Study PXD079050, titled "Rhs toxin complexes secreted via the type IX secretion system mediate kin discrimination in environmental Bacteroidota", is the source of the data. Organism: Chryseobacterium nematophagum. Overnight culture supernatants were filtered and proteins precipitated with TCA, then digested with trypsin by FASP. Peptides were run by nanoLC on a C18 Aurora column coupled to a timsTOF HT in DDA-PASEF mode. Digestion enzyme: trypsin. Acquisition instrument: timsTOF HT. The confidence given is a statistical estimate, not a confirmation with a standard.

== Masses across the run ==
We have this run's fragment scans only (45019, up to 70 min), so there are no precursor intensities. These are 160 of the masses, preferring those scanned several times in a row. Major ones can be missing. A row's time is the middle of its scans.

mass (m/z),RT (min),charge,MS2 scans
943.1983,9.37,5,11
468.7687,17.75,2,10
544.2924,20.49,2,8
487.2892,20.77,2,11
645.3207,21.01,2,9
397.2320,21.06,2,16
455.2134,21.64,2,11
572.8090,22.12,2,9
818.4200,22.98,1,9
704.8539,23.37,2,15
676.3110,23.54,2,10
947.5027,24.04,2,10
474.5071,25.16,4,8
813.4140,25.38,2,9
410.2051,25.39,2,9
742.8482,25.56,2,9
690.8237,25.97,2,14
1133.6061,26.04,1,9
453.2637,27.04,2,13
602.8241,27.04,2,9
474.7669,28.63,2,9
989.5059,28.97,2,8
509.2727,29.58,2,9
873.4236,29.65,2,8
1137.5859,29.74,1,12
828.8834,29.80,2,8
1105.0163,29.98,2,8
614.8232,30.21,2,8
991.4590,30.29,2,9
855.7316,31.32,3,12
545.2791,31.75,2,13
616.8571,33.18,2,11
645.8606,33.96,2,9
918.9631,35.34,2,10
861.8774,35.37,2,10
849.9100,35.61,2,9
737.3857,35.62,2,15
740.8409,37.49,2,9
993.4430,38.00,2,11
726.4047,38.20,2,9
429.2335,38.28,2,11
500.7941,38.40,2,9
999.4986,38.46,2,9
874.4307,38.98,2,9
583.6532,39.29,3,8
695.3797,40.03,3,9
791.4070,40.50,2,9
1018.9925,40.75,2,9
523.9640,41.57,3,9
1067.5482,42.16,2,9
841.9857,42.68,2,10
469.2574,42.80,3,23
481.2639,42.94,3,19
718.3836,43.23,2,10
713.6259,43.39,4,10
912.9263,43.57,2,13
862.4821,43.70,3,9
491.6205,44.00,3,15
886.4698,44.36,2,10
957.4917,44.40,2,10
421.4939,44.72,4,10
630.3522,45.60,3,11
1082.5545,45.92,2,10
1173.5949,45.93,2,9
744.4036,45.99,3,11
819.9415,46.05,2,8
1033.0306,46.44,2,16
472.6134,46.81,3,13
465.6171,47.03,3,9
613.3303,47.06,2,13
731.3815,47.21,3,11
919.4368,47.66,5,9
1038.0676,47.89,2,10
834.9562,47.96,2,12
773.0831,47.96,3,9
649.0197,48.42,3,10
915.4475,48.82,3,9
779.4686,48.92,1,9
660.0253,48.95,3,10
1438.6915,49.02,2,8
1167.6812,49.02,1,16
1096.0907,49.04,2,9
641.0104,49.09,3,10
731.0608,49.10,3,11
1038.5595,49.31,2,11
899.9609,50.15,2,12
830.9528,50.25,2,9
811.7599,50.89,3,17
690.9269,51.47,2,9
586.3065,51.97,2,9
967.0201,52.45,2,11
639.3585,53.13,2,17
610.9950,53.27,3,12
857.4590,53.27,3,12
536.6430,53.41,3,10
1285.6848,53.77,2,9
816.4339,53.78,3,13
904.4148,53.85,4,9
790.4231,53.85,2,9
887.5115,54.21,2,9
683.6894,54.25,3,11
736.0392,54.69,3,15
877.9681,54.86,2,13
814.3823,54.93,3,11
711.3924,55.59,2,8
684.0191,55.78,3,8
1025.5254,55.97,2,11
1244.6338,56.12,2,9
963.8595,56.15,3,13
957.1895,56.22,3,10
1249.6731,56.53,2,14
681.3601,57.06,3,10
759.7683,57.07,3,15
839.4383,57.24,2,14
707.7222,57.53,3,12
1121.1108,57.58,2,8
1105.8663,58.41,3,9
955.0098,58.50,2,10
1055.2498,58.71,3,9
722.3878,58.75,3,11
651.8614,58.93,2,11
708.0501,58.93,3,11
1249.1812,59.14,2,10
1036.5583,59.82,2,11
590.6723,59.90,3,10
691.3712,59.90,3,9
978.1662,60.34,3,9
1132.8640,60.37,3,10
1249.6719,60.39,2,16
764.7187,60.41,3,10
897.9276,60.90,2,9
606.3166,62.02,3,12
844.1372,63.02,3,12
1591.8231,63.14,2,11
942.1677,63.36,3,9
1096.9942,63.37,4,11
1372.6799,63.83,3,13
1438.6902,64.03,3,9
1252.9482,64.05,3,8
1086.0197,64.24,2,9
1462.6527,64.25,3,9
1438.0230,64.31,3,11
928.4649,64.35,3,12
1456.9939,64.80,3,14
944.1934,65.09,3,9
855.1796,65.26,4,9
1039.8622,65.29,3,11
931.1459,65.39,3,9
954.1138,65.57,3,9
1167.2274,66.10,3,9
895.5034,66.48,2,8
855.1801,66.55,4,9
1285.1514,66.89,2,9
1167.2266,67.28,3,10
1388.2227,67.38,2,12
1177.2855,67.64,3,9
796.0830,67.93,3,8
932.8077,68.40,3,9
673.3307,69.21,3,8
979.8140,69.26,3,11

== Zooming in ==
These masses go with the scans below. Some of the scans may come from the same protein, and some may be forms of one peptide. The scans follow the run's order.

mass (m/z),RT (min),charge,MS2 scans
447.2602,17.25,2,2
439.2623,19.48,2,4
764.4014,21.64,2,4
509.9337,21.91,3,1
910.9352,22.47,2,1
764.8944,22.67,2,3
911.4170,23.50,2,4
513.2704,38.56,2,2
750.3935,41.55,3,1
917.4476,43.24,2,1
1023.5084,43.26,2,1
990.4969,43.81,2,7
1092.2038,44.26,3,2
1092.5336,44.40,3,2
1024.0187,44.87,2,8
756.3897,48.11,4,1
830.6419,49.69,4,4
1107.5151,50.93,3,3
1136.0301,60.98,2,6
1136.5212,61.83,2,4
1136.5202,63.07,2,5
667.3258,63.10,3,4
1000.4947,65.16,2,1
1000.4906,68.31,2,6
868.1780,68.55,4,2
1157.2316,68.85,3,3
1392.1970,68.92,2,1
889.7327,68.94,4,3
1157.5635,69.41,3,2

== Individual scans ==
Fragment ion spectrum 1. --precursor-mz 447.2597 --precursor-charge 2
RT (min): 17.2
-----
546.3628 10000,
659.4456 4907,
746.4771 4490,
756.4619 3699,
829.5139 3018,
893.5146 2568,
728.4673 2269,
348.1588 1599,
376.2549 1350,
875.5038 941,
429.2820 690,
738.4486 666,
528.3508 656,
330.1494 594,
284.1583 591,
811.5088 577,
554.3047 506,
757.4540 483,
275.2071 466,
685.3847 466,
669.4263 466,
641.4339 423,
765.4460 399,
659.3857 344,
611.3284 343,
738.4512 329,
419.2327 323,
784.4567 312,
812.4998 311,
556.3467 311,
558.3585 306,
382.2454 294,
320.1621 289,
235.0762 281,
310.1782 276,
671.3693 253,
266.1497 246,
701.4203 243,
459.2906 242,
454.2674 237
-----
Explained peaks: y5 546.3628; y6 659.4456; y7 746.4771; parent 893.5146; y7-H2O 728.4673; b3 348.1588; y3 376.2549; y4-H2O 429.2820; y5-H2O 528.3508; b3-H2O 330.1494; b3-CH4SO 284.1583; y2 275.2071; y6-H2O 641.4339; a3 320.1621; b2 235.0762; b5-CH4SO 454.2674
Candidate sequences:
#1 M(+15.99)SIVATKK: 0.99

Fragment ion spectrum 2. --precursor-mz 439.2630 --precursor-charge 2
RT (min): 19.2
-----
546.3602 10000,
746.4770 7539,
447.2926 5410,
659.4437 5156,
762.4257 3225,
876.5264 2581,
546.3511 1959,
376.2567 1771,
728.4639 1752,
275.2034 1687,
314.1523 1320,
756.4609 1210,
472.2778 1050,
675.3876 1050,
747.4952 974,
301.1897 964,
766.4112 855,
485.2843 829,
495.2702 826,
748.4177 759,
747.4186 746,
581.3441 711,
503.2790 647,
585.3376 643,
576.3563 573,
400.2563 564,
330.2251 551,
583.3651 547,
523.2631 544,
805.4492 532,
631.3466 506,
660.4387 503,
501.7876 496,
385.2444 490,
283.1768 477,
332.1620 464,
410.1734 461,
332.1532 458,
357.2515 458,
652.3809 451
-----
Relative to scan 1, the neutral mass is about 15.99 Da lighter. Recurring here: scan 1's y2, y3, y5, y6 and y7. Shifted by that mass: scan 1's b3 to 332.1620.
Explained peaks: y5 546.3602; y7 746.4770; y4 447.2926; y6 659.4437; y3 376.2567; y7-H2O 728.4639; y2 275.2034; b3-H2O 314.1523; internal VATK 400.2563; y6^2+ 330.2251; internal IVAT 385.2444; b3 332.1620
Candidate sequences:
#1 MSIVATKK: 0.99
Likely also present: INASHLPK, charge 2, m/z 440.25; its peaks: y3 357.2515; b5 523.2631; y5 581.3441; y6 652.3809

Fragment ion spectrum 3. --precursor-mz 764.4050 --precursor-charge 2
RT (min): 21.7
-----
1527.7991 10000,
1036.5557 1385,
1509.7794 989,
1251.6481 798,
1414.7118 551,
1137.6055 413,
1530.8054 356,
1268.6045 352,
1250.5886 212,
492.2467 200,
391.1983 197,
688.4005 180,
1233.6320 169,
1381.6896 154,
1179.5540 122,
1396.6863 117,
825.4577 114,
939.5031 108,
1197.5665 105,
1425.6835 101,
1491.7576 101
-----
Explained peaks: parent 1527.7991; y10 1036.5557; y12 1251.6481; y13 1414.7118; y11 1137.6055; b12 1268.6045; b12-H2O 1250.5886; b4 492.2467; b3 391.1983; y7 688.4005; y12-H2O 1233.6320; b13 1381.6896; b11-H2O 1179.5540; y8 825.4577; y9 939.5031; b11 1197.5665
Candidate sequences:
#1 IYNTPNHANATAIK: 0.99

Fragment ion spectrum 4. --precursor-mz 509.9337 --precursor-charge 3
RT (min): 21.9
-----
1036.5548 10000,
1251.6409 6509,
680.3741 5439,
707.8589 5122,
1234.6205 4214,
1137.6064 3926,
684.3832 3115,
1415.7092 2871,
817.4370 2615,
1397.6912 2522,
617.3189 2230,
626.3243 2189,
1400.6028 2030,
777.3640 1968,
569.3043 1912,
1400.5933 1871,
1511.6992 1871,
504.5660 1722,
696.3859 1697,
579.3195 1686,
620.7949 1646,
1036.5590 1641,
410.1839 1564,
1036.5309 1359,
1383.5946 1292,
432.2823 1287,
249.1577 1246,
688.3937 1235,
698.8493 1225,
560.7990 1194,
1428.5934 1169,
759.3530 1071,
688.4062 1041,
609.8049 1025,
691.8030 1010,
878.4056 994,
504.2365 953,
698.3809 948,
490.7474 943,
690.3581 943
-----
Same neutral mass as scan 3, in a different charge state and at about the same time. The peaks in common include that scan's y7, y10, y11 and y12.
Explained peaks: y10 1036.5548; y12 1251.6409; y13^2+ 707.8589; y12-NH3 1234.6205; y11 1137.6064; y13-NH3 1397.6912; y12-H2O^2+ 617.3189; y12^2+ 626.3243; y11^2+ 569.3043; y4 432.2823; a2 249.1577; y7 688.3937; y13-H2O^2+ 698.8493; y11-NH3^2+ 560.7990; b9-H2O^2+ 504.2365
Candidate sequences:
#1 IYNTPNHANATAIK: 0.90

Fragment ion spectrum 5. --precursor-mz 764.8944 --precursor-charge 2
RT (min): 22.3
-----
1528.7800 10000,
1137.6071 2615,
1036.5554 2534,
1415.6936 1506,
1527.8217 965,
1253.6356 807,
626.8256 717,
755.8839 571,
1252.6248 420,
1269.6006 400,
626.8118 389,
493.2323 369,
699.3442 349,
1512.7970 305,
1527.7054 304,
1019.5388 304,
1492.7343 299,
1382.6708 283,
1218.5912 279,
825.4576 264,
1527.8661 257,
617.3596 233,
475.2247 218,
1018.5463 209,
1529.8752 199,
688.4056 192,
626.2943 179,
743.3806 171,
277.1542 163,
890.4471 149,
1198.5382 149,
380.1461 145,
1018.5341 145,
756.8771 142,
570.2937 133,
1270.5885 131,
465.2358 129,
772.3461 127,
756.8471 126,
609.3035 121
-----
Relative to scan 3, this peptide measures about 0.98 Da heavier. Recurring here: that scan's y7, y8, y10 and y11. Moved by the same mass: that scan's b4 to 493.2323, b11 to 1198.5382, b12 to 1269.6006, b13 to 1382.6708, y12 to 1252.6248.
Explained peaks: parent 1528.7800; y11 1137.6071; y10 1036.5554; y13 1415.6936; parent-H2O^2+ 755.8839; y12 1252.6248; b12 1269.6006; y12^2+ 626.8118; b4 493.2323; y13-H2O^2+ 699.3442; y10-NH3 1019.5388; b13 1382.6708; y8 825.4576; y6 617.3596; b4-H2O 475.2247; y10-H2O 1018.5463; y7 688.4056; b12-H2O^2+ 626.2943; b2 277.1542; b11 1198.5382; internal YN(+0.98)T 380.1461; a4 465.2358
Candidate sequences:
#1 IYN(+0.98)TPNHANATAIK: 0.99

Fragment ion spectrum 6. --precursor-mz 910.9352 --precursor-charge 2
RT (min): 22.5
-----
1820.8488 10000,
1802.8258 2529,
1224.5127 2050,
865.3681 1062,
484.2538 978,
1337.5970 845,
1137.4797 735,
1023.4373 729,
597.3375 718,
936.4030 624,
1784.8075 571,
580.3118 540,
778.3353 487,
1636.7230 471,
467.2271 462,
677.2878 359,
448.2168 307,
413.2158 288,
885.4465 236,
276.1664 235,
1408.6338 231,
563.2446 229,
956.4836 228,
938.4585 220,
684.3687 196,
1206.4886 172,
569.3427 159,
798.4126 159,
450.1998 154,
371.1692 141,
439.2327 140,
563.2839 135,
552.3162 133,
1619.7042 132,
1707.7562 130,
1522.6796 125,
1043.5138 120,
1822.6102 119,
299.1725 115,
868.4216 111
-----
Explained peaks: parent 1820.8488; y12 1224.5127; y8 865.3681; b5 484.2538; y13 1337.5970; y11 1137.4797; y10 1023.4373; b6 597.3375; y9 936.4030; b6-NH3 580.3118; y7 778.3353; y16 1636.7230; b5-NH3 467.2271; y6 677.2878; y4 448.2168; b4 413.2158; b9 885.4465; y2 276.1664; y14 1408.6338; y5 563.2446; b10 956.4836; b7 684.3687; a6 569.3427; b8 798.4126; internal ANNA 371.1692; y16-NH3 1619.7042; y17 1707.7562; y15 1522.6796; b11 1043.5138; b3 299.1725; b9-NH3 868.4216
Candidate sequences:
#1 LANNALSNSASTNDGDTR: 0.90

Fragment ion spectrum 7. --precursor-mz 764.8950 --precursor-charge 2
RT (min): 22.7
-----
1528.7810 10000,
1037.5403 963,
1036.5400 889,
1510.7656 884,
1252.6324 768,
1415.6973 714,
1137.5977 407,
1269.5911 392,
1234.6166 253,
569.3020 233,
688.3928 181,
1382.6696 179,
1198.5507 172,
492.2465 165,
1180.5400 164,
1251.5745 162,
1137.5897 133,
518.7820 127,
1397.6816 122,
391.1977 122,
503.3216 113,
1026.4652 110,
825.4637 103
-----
The same precursor as scan 5 and at about the same time. The peaks in common include scan 5's b12, b13, y7, y8, y10, y11, y12 and y13.
Explained peaks: parent 1528.7810; y10 isotope 1037.5403; y10 1036.5400; y12 1252.6324; y13 1415.6973; y11 1137.5977; b12 1269.5911; y12-H2O 1234.6166; y11^2+ 569.3020; y7 688.3928; b13 1382.6696; b11 1198.5507; b11-H2O 1180.5400; b12-H2O 1251.5745; y10^2+ 518.7820; y13-H2O 1397.6816; y5 503.3216; b9 1026.4652; y8 825.4637
Candidate sequences:
#1 IYN(+0.98)TPNHANATAIK: 0.80
#2 IYNTPN(+0.98)HANATAIK: 0.20
These differ only in where the modification sits.

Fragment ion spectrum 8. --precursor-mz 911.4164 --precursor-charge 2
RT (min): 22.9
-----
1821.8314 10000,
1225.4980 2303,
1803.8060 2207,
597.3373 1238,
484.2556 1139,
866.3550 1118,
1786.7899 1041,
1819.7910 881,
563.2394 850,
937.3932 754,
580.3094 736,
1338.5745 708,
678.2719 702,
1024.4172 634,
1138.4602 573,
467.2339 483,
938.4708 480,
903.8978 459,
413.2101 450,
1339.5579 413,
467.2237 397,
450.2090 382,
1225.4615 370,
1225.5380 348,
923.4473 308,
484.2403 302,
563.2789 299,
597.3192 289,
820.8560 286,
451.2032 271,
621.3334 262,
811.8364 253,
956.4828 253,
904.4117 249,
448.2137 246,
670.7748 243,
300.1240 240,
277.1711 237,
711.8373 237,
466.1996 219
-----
Compared with scan 6, the neutral mass is about 0.96 Da heavier. Recurring here: that scan's b4, b5, b6, b10, y4 and y5. Moved by the same mass: scan 6's y10 to 1024.4172, y11 to 1138.4602, y12 to 1225.4980, y13 to 1338.5745.
Explained peaks: parent 1821.8314; y12 1225.4980; b6 597.3373; b5 484.2556; y8 866.3550; y5 563.2394; y9 937.3932; b6-NH3 580.3094; y13 1338.5745; y6 678.2719; y10 1024.4172; y11 1138.4602; b10-H2O 938.4708; b4 413.2101; b5-NH3 467.2237; b10 956.4828; y4 448.2137
Candidate sequences:
#1 LANNALSNSASTN(+0.98)DGDTR: 0.99

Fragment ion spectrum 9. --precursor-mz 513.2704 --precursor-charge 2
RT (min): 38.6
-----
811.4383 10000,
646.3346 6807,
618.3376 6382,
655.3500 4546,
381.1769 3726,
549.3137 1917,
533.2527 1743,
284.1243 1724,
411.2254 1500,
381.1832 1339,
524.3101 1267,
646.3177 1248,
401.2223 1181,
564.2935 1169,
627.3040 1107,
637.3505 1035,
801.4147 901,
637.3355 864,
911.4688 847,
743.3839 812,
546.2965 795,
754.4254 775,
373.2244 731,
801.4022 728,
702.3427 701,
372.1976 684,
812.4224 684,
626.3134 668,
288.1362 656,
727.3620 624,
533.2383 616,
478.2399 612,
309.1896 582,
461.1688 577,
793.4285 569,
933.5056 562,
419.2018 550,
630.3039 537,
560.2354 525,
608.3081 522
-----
Explained peaks: y7 811.4383; y5 655.3500; y3 411.2254; y4 524.3101; internal GVMI 401.2223; y5-H2O 637.3355; y6 754.4254; internal GVM 288.1362; y7-H2O 793.4285
Candidate sequences:
#1 DVGVMIYTK: 0.99

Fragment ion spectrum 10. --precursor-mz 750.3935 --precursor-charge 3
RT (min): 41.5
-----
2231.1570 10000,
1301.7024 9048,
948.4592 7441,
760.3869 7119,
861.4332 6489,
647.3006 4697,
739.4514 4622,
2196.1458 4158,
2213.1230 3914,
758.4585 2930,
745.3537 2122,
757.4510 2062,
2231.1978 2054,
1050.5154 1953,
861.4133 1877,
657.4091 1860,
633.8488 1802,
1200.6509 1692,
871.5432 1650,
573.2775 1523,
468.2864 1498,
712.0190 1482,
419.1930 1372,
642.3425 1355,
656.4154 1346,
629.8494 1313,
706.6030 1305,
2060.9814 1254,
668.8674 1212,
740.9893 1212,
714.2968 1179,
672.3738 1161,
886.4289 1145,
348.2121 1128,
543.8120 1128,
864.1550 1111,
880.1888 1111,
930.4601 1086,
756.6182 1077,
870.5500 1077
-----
Explained peaks: b12 1301.7024; y8 948.4592; y6 760.3869; y7 861.4332; y5 647.3006; b7-H2O 739.4514; b7 757.4510; b11 1200.6509; y10-H2O^2+ 573.2775; y3 419.1930; b12-H2O^2+ 642.3425; b6 656.4154; b10^2+ 543.8120; y8-H2O 930.4601; b8 870.5500
Candidate sequences:
#1 LRLTTATLTDNTSTLDIDER: 0.99

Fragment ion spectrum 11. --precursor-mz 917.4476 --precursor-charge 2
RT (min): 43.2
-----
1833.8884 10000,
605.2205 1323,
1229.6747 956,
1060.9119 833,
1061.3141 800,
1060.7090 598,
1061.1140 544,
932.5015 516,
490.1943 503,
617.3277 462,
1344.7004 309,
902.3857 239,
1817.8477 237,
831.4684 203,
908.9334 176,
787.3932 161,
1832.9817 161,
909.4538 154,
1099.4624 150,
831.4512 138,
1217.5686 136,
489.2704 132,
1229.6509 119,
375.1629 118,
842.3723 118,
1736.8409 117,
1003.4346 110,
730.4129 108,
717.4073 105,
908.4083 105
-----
Explained peaks: parent 1833.8884; b5 605.2205; y11 1229.6747; y8 932.5015; b4 490.1943; y5 617.3277; y12 1344.7004; b8 902.3857; parent-NH3^2+ 908.9334; y14^2+ 787.3932; y7 831.4512; b11 1217.5686; y4 489.2704; b3 375.1629; y15 1736.8409; b9 1003.4346; y6 730.4129
Candidate sequences:
#1 PYNDDPSITTIQDINK: 0.99

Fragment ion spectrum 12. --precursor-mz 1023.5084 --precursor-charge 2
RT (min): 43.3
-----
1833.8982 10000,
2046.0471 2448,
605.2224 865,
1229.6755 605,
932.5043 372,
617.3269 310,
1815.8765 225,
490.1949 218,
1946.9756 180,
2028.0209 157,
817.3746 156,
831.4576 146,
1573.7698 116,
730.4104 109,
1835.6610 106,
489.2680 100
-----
Against scan 11, this peptide measures about 212.12 Da heavier. Recurring here: that scan's y4, y5, y6, y7, y8 and y11.
Explained peaks: y16 1833.8982; parent 2046.0471; internal PYNDD 605.2224; y11 1229.6755; y8 932.5043; y5 617.3269; y16-H2O 1815.8765; internal PYND 490.1949; y17 1946.9756; b7 817.3746; y7 831.4576; y14 1573.7698; y6 730.4104; y4 489.2680
Candidate sequences:
#1 VIPYNDDPSITTIQDINK: 0.90

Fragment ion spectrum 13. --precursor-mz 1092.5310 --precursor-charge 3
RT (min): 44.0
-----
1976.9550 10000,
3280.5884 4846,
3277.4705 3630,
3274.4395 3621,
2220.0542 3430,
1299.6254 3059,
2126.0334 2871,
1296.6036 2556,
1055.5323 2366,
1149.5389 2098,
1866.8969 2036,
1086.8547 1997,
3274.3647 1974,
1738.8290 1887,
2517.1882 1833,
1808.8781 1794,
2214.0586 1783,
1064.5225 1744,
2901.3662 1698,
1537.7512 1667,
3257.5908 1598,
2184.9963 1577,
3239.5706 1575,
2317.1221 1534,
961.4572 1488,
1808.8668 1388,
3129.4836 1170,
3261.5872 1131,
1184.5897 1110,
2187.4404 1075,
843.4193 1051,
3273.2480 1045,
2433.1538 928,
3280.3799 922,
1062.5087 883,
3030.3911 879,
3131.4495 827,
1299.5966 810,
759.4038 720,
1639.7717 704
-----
Explained peaks: y19 1976.9550; y22 2220.0542; b12 1299.6254; y12 1296.6036; y11 1149.5389; b18 1866.8969; parent-NH3^3+ 1086.8547; b17 1738.8290; b24 2517.1882; b21 2214.0586; b28 2901.3662; y14 1537.7512; y9 961.4572; y17 1808.8668; b30 3129.4836; b11 1184.5897; b7 843.4193; y24 2433.1538; y10 1062.5087; b29 3030.3911; y7 759.4038; b16 1639.7717
Candidate sequences:
#1 KYTISSYNVGADPAN(+0.98)GVQIFSTSDGNNVEVK: 0.95

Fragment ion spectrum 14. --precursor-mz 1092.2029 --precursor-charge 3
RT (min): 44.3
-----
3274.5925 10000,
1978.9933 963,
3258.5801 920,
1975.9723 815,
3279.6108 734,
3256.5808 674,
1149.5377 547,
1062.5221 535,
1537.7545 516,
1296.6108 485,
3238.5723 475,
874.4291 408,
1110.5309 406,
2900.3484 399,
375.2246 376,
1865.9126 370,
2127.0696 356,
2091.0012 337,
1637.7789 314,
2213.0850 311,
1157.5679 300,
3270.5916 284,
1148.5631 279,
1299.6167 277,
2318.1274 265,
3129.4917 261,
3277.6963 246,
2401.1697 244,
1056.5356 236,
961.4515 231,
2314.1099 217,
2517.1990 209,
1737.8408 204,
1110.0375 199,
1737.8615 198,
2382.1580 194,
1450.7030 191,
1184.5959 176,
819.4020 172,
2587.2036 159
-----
Against scan 13, this peptide measures about 0.98 Da lighter. Shared peaks include scan 13's b11, b12, y9, y10, y11, y12 and y14. Moved by the same mass: that scan's b17 to 1737.8408, b18 to 1865.9126, b21 to 2213.0850, b28 to 2900.3484, y19 to 1975.9723.
Explained peaks: parent 3274.5925; b19 1978.9933; y19 1975.9723; y11 1149.5377; y10 1062.5221; y14 1537.7545; y12 1296.6108; y8 874.4291; y22^2+ isotope 1110.5309; b28 2900.3484; y3 375.2246; b18 1865.9126; y20 2091.0012; b21 2213.0850; b22^2+ 1157.5679; b22-H2O^2+ 1148.5631; b12 1299.6167; y23 2318.1274; y30-NH3 3129.4917; b23 2401.1697; b9 1056.5356; y9 961.4515; b22 2314.1099; b17 1737.8408; y22^2+ 1110.0375; b28^2+ 1450.7030; b11 1184.5959
Candidate sequences:
#1 KYTISSYNVGADPANGVQIFSTSDGNNVEVK: 0.90

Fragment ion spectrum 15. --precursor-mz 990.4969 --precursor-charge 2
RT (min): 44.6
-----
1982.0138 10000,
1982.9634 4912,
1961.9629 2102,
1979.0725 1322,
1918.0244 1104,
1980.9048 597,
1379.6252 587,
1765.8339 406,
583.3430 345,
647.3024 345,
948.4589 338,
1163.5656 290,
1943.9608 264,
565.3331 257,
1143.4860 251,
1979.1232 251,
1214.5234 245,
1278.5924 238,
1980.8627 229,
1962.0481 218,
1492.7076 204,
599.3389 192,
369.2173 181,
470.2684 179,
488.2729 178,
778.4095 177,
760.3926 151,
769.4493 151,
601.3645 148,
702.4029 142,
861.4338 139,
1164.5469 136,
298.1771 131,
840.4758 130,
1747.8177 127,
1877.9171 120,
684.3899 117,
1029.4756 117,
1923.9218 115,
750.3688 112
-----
Compared with scan 10, this peptide measures about 269.18 Da lighter. The peaks in common include that scan's y5, y6, y7 and y8. Moved by the same mass: that scan's b7 to 488.2729 (b5 here), b8 to 601.3645 (b6 here).
Explained peaks: y12 1379.6252; y16 1765.8339; b6-H2O 583.3430; y5 647.3024; y8 948.4589; y10 1163.5656; y11 1278.5924; y13 1492.7076; b4-H2O 369.2173; b5-H2O 470.2684; b5 488.2729; y6 760.3926; b6 601.3645; b7 702.4029; y7 861.4338; b3-H2O 298.1771; y16-H2O 1747.8177; b7-H2O 684.3899
Candidate sequences:
#1 LTTATLTDNTSTLDIDER: 0.99

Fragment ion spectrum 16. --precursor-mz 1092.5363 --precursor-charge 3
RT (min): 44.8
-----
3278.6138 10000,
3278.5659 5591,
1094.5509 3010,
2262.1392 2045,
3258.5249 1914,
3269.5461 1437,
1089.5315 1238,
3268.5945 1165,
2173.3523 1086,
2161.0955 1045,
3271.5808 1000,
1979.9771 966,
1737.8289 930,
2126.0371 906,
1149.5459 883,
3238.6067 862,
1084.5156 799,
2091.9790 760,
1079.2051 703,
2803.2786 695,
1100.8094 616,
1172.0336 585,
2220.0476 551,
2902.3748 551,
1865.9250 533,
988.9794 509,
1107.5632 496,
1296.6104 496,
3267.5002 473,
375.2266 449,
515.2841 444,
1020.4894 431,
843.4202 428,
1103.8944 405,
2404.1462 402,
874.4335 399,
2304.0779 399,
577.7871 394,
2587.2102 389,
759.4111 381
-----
Explained peaks: b19 1979.9771; b17 1737.8289; y11 1149.5459; y20 2091.9790; y22 2220.0476; y19^2+ 988.9794; y12 1296.6104; y3 375.2266; b7 843.4202; y8 874.4335; y7 759.4111
Candidate sequences:
#1 KYTISSYNVGADPANGVQ(+0.98)IFSTSDGNNVEVK: 0.45
#2 KYTISSYNVGADPAN(+0.98)GVQIFSTSDGNNVEVK: 0.35
#3 KYTISSYNVGADPANGVQIFSTSDGNNVEVK picked at isotope +1: 0.05

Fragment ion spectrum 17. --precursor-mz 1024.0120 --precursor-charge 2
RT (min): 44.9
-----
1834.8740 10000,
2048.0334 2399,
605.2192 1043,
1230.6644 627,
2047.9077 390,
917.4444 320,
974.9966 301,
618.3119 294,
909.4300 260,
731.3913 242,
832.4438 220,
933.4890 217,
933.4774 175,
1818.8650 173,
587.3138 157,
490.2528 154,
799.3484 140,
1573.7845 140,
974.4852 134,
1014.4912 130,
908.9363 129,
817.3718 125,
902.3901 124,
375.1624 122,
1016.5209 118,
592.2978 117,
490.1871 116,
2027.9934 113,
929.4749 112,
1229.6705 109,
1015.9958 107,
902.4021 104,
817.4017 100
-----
Against scan 12, this peptide measures about 1.01 Da heavier. Shared peaks include that scan's b7. Moved by the same mass: that scan's y11 to 1230.6644, y16 to 1834.8740.
Explained peaks: y16 1834.8740; internal PYNDD 605.2192; y11 1230.6644; y5 618.3119; y16-NH3^2+ 909.4300; y6 731.3913; y7 832.4438; y8 933.4890; b5 587.3138; y4 490.2528; y17^2+ 974.4852; y16-H2O^2+ 908.9363; b7 817.3718
Candidate sequences:
#1 VIPYNDDPSITTIQDIN(+0.98)K: 0.85
#2 VIPYNDDPSITTIQ(+0.98)DINK: 0.05
These differ only in where the modification sits.

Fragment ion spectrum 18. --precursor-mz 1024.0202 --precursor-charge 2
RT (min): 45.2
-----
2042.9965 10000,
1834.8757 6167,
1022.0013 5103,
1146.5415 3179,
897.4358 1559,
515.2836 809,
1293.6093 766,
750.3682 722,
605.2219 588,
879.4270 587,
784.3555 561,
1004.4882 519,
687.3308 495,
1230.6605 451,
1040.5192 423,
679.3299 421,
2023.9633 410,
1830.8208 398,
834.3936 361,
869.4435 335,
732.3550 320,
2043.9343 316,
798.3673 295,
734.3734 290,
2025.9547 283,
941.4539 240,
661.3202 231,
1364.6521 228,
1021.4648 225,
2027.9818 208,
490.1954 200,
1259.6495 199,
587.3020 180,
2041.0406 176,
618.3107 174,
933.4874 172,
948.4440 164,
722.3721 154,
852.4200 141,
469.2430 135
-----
Explained peaks: -
Candidate sequences: none found

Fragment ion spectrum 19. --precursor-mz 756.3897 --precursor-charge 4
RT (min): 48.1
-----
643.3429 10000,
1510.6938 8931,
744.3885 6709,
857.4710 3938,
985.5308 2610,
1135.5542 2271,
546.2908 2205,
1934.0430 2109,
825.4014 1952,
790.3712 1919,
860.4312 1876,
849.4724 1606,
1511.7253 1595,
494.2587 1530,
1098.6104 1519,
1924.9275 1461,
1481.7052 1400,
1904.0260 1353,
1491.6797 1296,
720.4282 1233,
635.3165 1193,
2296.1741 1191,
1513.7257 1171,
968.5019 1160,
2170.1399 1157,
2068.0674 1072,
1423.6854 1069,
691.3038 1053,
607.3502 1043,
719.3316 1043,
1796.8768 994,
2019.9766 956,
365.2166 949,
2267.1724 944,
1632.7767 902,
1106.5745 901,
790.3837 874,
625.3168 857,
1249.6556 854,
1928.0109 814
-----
Explained peaks: y6 643.3429; y7 744.3885; y8 857.4710; y9 985.5308; y5 546.2908; b16^2+ 825.4014; b7 790.3712; y10 1098.6104; b18 1924.9275; b14 1481.7052; internal PTDHLA 635.3165; y9-NH3 968.5019; b6 691.3038; b17 1796.8768; b19-H2O 2019.9766; b16-NH3 1632.7767
Candidate sequences:
#1 INYDANVPTDHLAGPAFQIQITPPSTNK: 0.90

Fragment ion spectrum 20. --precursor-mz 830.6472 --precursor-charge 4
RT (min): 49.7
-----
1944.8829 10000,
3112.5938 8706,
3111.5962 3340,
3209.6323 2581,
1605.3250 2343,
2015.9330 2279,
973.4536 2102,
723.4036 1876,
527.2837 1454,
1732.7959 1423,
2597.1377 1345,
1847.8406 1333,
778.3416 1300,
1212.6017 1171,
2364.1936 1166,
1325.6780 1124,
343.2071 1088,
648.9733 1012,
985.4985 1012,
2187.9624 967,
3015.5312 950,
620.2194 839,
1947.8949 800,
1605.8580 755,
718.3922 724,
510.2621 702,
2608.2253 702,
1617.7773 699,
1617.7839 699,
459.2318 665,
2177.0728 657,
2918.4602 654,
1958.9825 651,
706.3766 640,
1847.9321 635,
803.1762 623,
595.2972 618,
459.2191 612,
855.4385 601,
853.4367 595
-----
Explained peaks: y16 1944.8829; y17 2015.9330; b7 723.4036; b5 527.2837; y14 1732.7959; y22 2597.1377; y15 1847.8406; y10 1212.6017; y11 1325.6780; y3 343.2071; y16^3+ 648.9733; b9 985.4985; y19 2187.9624; internal PDDYE 620.2194; b5-NH3 510.2621; y13 1617.7773; b7-NH3 706.3766; b8-NH3 853.4367
Candidate sequences:
#1 LAVENPVFDFGDAPDDYELNNQHNYVPAR: 0.90

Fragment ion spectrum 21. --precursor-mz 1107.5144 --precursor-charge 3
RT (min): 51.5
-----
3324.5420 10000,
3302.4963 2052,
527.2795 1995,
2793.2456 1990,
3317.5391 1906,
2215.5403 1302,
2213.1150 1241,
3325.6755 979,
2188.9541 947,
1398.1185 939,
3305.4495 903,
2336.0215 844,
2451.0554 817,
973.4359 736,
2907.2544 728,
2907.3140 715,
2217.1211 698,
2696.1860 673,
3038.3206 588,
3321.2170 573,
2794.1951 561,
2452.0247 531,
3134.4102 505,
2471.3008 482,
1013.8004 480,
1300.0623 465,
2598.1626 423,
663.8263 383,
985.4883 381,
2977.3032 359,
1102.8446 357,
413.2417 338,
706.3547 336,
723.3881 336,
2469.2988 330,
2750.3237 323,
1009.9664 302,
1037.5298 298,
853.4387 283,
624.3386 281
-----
Explained peaks: b5 527.2795; y19 2188.9541; b21 2336.0215; y21 2451.0554; y16^2+ 973.4359; y24 2794.1951; y22 2598.1626; y11^2+ 663.8263; b9 985.4883; b4 413.2417; b8-NH3 853.4387; b6 624.3386
Candidate sequences:
#1 LAVENPVFDFGDAPDDYELNNQ(+0.98)HNYVPAR: 0.35
#2 LAVENPVFDFGDAPDDYELNNQHN(+0.98)YVPAR: 0.30
#3 LAVENPVFDFGDAPDDYELNN(+0.98)QHNYVPAR: 0.10
#4 LAVENPVFDFGDAPDDYELN(+0.98)NQHNYVPAR: 0.10
These differ only in where the modification sits.

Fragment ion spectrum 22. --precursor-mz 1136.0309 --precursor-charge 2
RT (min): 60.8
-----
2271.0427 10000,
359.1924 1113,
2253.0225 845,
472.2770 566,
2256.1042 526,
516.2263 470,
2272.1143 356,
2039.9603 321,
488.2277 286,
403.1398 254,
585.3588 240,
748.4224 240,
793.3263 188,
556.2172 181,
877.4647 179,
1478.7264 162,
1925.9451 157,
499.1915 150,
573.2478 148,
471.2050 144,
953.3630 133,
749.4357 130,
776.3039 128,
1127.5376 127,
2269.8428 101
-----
Explained peaks: parent 2271.0427; y3 359.1924; y4 472.2770; b5 516.2263; y18 2039.9603; a5 488.2277; b4 403.1398; y5 585.3588; y6 748.4224; b8 793.3263; b6-NH3 556.2172; y7 877.4647; y12 1478.7264; y17 1925.9451; b5-NH3 499.1915; b6 573.2478; b9 953.3630; b8-NH3 776.3039
Candidate sequences:
#1 C(+57.02)ANGIGGYC(+57.02)DNVLEYLLPDK: 0.99

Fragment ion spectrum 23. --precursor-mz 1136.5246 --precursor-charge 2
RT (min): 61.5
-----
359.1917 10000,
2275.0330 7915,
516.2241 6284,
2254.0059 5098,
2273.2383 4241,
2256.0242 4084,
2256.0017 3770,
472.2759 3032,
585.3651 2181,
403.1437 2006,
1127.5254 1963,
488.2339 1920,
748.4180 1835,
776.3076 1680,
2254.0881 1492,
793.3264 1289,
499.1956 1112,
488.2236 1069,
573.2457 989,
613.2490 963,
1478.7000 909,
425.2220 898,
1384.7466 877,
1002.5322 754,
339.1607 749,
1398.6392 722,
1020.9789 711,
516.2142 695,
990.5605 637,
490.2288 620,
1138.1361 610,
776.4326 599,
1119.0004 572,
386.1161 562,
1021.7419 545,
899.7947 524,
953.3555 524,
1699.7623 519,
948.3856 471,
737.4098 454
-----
Explained peaks: y3 359.1917; b5 516.2241; y4 472.2759; y5 585.3651; b4 403.1437; parent-NH3^2+ 1127.5254; y6 748.4180; b8-NH3 776.3076; b8 793.3264; b5-NH3 499.1956; b6 573.2457; b7-NH3 613.2490; y12 1478.7000; y8 990.5605; b4-NH3 386.1161; b9 953.3555
Candidate sequences:
#1 C(+57.02)ANGIGGYC(+57.02)DNVLEYLLPDK picked at isotope +1: 0.45
#2 C(+57.02)ANGIGGYC(+57.02)DN(+0.98)VLEYLLPDK: 0.40
Either deamidation, or the instrument picked a heavier isotope.

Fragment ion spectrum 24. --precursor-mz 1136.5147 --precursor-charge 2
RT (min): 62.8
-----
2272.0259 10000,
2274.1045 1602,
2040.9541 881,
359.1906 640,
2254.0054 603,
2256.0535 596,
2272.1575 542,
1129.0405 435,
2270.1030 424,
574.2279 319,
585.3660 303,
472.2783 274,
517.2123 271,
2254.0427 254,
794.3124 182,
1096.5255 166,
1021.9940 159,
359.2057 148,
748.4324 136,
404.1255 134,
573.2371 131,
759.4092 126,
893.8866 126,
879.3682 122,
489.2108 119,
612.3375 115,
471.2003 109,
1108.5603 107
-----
Relative to scan 22, this peptide measures about 0.97 Da heavier. Recurring here: that scan's y3, y4, y5 and y6. Shifted by that mass: that scan's b6 to 574.2279, b8 to 794.3124, y18 to 2040.9541.
Explained peaks: parent 2272.0259; y18 2040.9541; y3 359.1906; b6 574.2279; y5 585.3660; y4 472.2783; b5 517.2123; b8 794.3124; y6 748.4324; b4 404.1255; a5 489.2108
Candidate sequences:
#1 C(+57.02)AN(+0.98)GIGGYC(+57.02)DNVLEYLLPDK: 0.85

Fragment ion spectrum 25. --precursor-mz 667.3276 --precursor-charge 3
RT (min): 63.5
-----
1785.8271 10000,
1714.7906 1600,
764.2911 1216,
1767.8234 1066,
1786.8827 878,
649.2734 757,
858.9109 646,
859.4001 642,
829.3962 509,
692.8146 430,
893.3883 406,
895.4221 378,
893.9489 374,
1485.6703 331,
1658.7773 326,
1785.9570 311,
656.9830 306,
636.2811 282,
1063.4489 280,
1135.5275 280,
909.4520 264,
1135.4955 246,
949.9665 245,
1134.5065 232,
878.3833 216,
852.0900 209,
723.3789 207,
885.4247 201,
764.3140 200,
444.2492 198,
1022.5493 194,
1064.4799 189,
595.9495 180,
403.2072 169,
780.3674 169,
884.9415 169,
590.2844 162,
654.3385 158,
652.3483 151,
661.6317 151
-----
Explained peaks: y17 1785.8271; y16 1714.7906; y7 764.2911; y17-H2O 1767.8234; y6 649.2734; y15^2+ 829.3962; y12^2+ 692.8146; y13 1485.6703; y11^2+ 636.2811; y9 1063.4489; y18^2+ 949.9665; y10 1134.5065; b5 444.2492; y17^3+ 595.9495; y4 403.2072
Candidate sequences:
#1 TIAGTATLHAWIDMDGNGR: 0.99

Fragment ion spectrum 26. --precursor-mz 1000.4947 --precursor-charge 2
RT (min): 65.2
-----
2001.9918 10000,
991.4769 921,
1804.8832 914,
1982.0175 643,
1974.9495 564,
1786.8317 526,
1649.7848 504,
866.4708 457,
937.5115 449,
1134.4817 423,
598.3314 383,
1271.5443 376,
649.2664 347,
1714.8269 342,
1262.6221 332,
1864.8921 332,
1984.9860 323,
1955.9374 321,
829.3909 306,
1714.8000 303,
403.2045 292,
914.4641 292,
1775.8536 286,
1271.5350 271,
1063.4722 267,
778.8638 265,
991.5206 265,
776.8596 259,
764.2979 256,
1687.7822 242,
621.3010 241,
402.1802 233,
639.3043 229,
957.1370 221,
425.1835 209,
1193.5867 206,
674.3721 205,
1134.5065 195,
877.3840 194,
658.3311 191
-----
Same neutral mass as scan 25, at another charge, but 2 min later. The peaks in common include that scan's y4, y6, y7, y9, y10, y15^2+ and y16.
Explained peaks: parent-H2O^2+ 991.4769; b9 866.4708; b10 937.5115; y11 1271.5443; y6 649.2664; y15^2+ 829.3909; y16 1714.8000; y4 403.2045; y9 1063.4722; y14^2+ 778.8638; y7 764.2979; y10 1134.5065; y8 877.3840
Candidate sequences:
#1 TIAGTATLHAWIDMDGNGR: 0.99

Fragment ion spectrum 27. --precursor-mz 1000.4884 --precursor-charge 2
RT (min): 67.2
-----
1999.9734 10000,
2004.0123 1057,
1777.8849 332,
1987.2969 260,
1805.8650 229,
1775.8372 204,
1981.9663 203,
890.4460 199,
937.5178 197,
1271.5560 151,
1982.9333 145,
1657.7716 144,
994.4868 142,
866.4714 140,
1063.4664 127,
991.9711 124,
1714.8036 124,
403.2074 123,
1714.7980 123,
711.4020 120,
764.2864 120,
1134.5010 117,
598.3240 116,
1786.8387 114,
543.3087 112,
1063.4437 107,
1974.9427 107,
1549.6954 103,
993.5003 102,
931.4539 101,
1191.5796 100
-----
The same neutral mass as scan 25, in a different charge state, but 4 min later. Recurring here: scan 25's y4, y7, y9, y10 and y16.
Explained peaks: parent 1999.9734; b10 937.5178; y11 1271.5560; y15 1657.7716; b9 866.4714; y9 1063.4664; parent-NH3^2+ 991.9711; y4 403.2074; y16 1714.7980; b8-H2O 711.4020; y7 764.2864; y10 1134.5010; b7-H2O 598.3240
Candidate sequences:
#1 TIAGTATLHAWIDMDGNGR: 0.90

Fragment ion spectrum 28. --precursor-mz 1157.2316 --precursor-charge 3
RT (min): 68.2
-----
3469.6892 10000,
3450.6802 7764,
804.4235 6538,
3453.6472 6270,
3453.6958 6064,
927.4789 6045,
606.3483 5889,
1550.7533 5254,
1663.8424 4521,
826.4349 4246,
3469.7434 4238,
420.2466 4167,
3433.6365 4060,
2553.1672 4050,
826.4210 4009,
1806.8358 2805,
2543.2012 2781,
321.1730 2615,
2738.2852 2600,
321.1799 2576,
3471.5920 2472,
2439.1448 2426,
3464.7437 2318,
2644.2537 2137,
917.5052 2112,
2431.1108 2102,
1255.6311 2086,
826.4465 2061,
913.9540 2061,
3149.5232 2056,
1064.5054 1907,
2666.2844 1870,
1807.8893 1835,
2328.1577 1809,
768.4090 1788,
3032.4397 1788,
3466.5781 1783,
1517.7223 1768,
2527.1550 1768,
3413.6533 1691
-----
Explained peaks: parent 3469.6892; b9 804.4235; y9 927.4789; y6 606.3483; b16 1550.7533; b17 1663.8424; y8 826.4349; y4 420.2466; y24 2553.1672; y17 1806.8358; b25 2543.2012; y3 321.1799; y23 2439.1448; b26 2644.2537; b10 917.5052; b14-H2O 1255.6311; b31 3149.5232; y25 2666.2844; b30-H2O 3032.4397
Candidate sequences:
#1 AGVTVASFALNGGQNYIYENGSTDLTGYSVVSSK: 0.90

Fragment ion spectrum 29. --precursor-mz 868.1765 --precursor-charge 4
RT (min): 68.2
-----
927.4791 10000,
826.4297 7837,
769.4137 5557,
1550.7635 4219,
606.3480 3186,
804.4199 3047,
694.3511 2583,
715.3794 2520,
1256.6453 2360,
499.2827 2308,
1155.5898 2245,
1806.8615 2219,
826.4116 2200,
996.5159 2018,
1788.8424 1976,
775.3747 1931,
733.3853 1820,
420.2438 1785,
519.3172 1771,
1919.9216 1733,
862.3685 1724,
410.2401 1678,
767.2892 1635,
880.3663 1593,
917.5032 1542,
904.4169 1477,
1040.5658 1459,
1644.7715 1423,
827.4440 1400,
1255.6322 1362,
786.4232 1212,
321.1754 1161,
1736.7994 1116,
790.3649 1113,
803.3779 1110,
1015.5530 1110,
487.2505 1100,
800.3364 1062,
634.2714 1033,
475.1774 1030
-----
The same neutral mass as scan 28, in a different charge state and at about the same time. Recurring here: that scan's b10, b16, y3, y4, y6, y8, y9 and y17.
Explained peaks: y9 927.4791; y8 826.4297; y7 769.4137; b16 1550.7635; y6 606.3480; b9 804.4199; b8-H2O 715.3794; y12 1256.6453; b6 499.2827; y11 1155.5898; y17 1806.8615; y17-H2O 1788.8424; b8 733.3853; y4 420.2438; y5 519.3172; y18 1919.9216; b5-H2O 410.2401; b10 917.5032; y10 1040.5658; b14-H2O 1255.6322; b9-H2O 786.4232; y3 321.1754
Candidate sequences:
#1 AGVTVASFALNGGQNYIYENGSTDLTGYSVVSSK: 0.90

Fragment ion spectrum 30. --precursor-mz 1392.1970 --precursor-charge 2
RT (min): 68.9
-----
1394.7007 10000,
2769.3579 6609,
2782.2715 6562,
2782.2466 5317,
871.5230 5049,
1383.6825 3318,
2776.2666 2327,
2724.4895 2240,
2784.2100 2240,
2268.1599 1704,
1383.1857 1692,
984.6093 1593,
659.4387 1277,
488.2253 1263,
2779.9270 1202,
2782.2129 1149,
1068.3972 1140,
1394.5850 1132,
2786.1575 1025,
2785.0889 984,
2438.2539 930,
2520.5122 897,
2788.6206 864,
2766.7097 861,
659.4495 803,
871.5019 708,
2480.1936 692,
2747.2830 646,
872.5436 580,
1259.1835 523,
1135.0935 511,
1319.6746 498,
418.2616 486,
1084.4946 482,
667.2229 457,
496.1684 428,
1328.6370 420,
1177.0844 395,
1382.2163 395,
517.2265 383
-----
Relative to scan 22, the neutral mass is about 512.33 Da heavier. Shifted by that mass: that scan's y3 to 871.5230 (y8 here), y4 to 984.6093 (y9 here), y17 to 2438.2539 (y22 here).
Explained peaks: y8 871.5230; parent-NH3^2+ 1383.6825; y20 2268.1599; parent-H2O^2+ 1383.1857; y9 984.6093; b10 1068.3972; b13 1394.5850; y22 2438.2539; y6 659.4495; y4 418.2616
Candidate sequences:
#1 C(+57.02)ANGIGGYC(+57.02)DNVLEYLLPDKLLGTK: 0.90

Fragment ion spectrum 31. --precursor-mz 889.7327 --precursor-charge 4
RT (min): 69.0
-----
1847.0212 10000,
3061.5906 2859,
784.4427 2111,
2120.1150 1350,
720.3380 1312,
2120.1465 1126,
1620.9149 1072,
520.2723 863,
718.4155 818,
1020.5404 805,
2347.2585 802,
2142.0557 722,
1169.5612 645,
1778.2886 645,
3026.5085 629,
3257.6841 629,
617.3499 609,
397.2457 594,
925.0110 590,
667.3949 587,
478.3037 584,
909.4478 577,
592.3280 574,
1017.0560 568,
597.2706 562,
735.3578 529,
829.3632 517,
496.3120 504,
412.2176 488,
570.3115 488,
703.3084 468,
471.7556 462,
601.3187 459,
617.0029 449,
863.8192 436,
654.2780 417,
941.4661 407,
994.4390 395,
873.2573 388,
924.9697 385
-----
Explained peaks: y16 1847.0212; y6 784.4427; y18 2120.1150; y14 1620.9149; y20 2347.2585; b4 397.2457; y11^2+ 667.3949; b5-H2O 478.3037; y17^2+ 1017.0560; b5 496.3120
Candidate sequences:
#1 ISVPVPNNTTSVNLSWPESVTSLIVHPHVYLR: 0.90

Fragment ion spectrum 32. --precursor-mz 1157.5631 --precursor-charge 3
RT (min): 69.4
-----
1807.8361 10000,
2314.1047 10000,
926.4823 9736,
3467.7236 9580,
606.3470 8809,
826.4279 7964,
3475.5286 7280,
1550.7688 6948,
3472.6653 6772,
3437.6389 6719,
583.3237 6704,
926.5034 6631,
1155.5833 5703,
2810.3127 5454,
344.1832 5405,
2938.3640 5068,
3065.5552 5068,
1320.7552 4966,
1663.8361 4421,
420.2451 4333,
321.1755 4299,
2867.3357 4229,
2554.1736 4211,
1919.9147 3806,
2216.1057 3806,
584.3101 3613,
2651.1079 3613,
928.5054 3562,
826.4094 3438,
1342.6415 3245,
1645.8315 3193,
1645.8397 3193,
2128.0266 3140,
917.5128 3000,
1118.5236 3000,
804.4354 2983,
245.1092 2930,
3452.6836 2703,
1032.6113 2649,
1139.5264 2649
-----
Relative to scan 29, this peptide measures about 0.99 Da heavier. Shared peaks include that scan's b9, b10, b16, y3, y4, y6, y8 and y11. Shifted by that mass: scan 29's y17 to 1807.8361.
Explained peaks: y17 1807.8361; y6 606.3470; y8 826.4279; b16 1550.7688; y11 1155.5833; b17 1663.8361; y4 420.2451; y3 321.1755; y27-H2O 2867.3357; y24 2554.1736; b17-H2O 1645.8315; b21 2128.0266; b10 917.5128; b9 804.4354
Candidate sequences:
#1 AGVTVASFALNGGQNYIYEN(+0.98)GSTDLTGYSVVSSK: 0.80

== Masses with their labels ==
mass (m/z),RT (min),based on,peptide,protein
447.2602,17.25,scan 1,M(+15.99)SIVATKK,GEVED domain-containing protein (A0A3M7LAN5)
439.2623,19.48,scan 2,MSIVATKK,GEVED domain-containing protein (A0A3M7LAN5)
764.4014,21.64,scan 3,IYNTPNHANATAIK,GEVED domain-containing protein (A0A3M7LAN5)
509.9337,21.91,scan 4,IYNTPNHANATAIK,GEVED domain-containing protein (A0A3M7LAN5)
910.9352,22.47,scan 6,LANNALSNSASTNDGDTR,GEVED domain-containing protein (A0A3M7LAN5)
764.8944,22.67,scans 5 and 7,IYN(+0.98)TPNHANATAIK,GEVED domain-containing protein (A0A3M7LAN5)
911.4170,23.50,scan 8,LANNALSNSASTN(+0.98)DGDTR,GEVED domain-containing protein (A0A3M7LAN5)
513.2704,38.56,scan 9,DVGVMIYTK,GEVED domain-containing protein (A0A3M7LAN5)
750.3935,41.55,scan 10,LRLTTATLTDNTSTLDIDER,GEVED domain-containing protein (A0A3M7LAN5)
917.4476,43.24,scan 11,PYNDDPSITTIQDINK,GEVED domain-containing protein (A0A3M7LAN5)
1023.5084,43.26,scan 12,VIPYNDDPSITTIQDINK,GEVED domain-containing protein (A0A3M7LAN5)
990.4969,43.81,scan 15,LTTATLTDNTSTLDIDER,GEVED domain-containing protein (A0A3M7LAN5)
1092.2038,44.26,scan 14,KYTISSYNVGADPANGVQIFSTSDGNNVEVK,GEVED domain-containing protein (A0A3M7LAN5)
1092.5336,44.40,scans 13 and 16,KYTISSYNVGADPAN(+0.98)GVQIFSTSDGNNVEVK,GEVED domain-containing protein (A0A3M7LAN5)
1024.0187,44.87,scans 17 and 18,VIPYNDDPSITTIQDIN(+0.98)K (site uncertain),GEVED domain-containing protein (A0A3M7LAN5)
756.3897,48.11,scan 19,INYDANVPTDHLAGPAFQIQITPPSTNK,GEVED domain-containing protein (A0A3M7LAN5)
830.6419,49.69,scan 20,LAVENPVFDFGDAPDDYELNNQHNYVPAR,GEVED domain-containing protein (A0A3M7LAN5)
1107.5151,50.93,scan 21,LAVENPVFDFGDAPDDYELNNQ(+0.98)HNYVPAR (site uncertain),GEVED domain-containing protein (A0A3M7LAN5)
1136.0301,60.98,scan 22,C(+57.02)ANGIGGYC(+57.02)DNVLEYLLPDK,GEVED domain-containing protein (A0A3M7LAN5)
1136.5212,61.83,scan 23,C(+57.02)ANGIGGYC(+57.02)DNVLEYLLPDK picked at isotope +1 (uncertain),GEVED domain-containing protein (A0A3M7LAN5)
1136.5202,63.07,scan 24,C(+57.02)AN(+0.98)GIGGYC(+57.02)DNVLEYLLPDK,GEVED domain-containing protein (A0A3M7LAN5)
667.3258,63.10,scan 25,TIAGTATLHAWIDMDGNGR,GEVED domain-containing protein (A0A3M7LAN5)
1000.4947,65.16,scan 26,TIAGTATLHAWIDMDGNGR,GEVED domain-containing protein (A0A3M7LAN5)
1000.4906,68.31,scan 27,TIAGTATLHAWIDMDGNGR,GEVED domain-containing protein (A0A3M7LAN5)
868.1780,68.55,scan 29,AGVTVASFALNGGQNYIYENGSTDLTGYSVVSSK,GEVED domain-containing protein (A0A3M7LAN5)
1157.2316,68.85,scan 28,AGVTVASFALNGGQNYIYENGSTDLTGYSVVSSK,GEVED domain-containing protein (A0A3M7LAN5)
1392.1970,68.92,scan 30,C(+57.02)ANGIGGYC(+57.02)DNVLEYLLPDKLLGTK,GEVED domain-containing protein (A0A3M7LAN5)
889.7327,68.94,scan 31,ISVPVPNNTTSVNLSWPESVTSLIVHPHVYLR,GEVED domain-containing protein (A0A3M7LAN5)
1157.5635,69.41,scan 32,AGVTVASFALNGGQNYIYEN(+0.98)GSTDLTGYSVVSSK (uncertain),"GEVED domain-containing protein (A0A3M7LAN5), if the peptide is right"

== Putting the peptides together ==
- Scans 1, 2, 3, 4, 5, 6, 7, 8, 9, 10, 11, 12, 13, 14, 15, 16, 17, 19, 20, 21, 22, 23, 24, 25, 26, 27, 28, 29, 30 and 31: 16 peptides of GEVED domain-containing protein (D1632_15945, A0A3M7LAN5). These scans cover residues 1209-1226, 1367-1398, 1441-1469, 1533-1551, 1592-1611, 1683-1696, 1788-1818, 1821-1888, 1900-1907, 1951-1968 and 2226-2253 of its 3014 residues. Scan 32 may belong here too.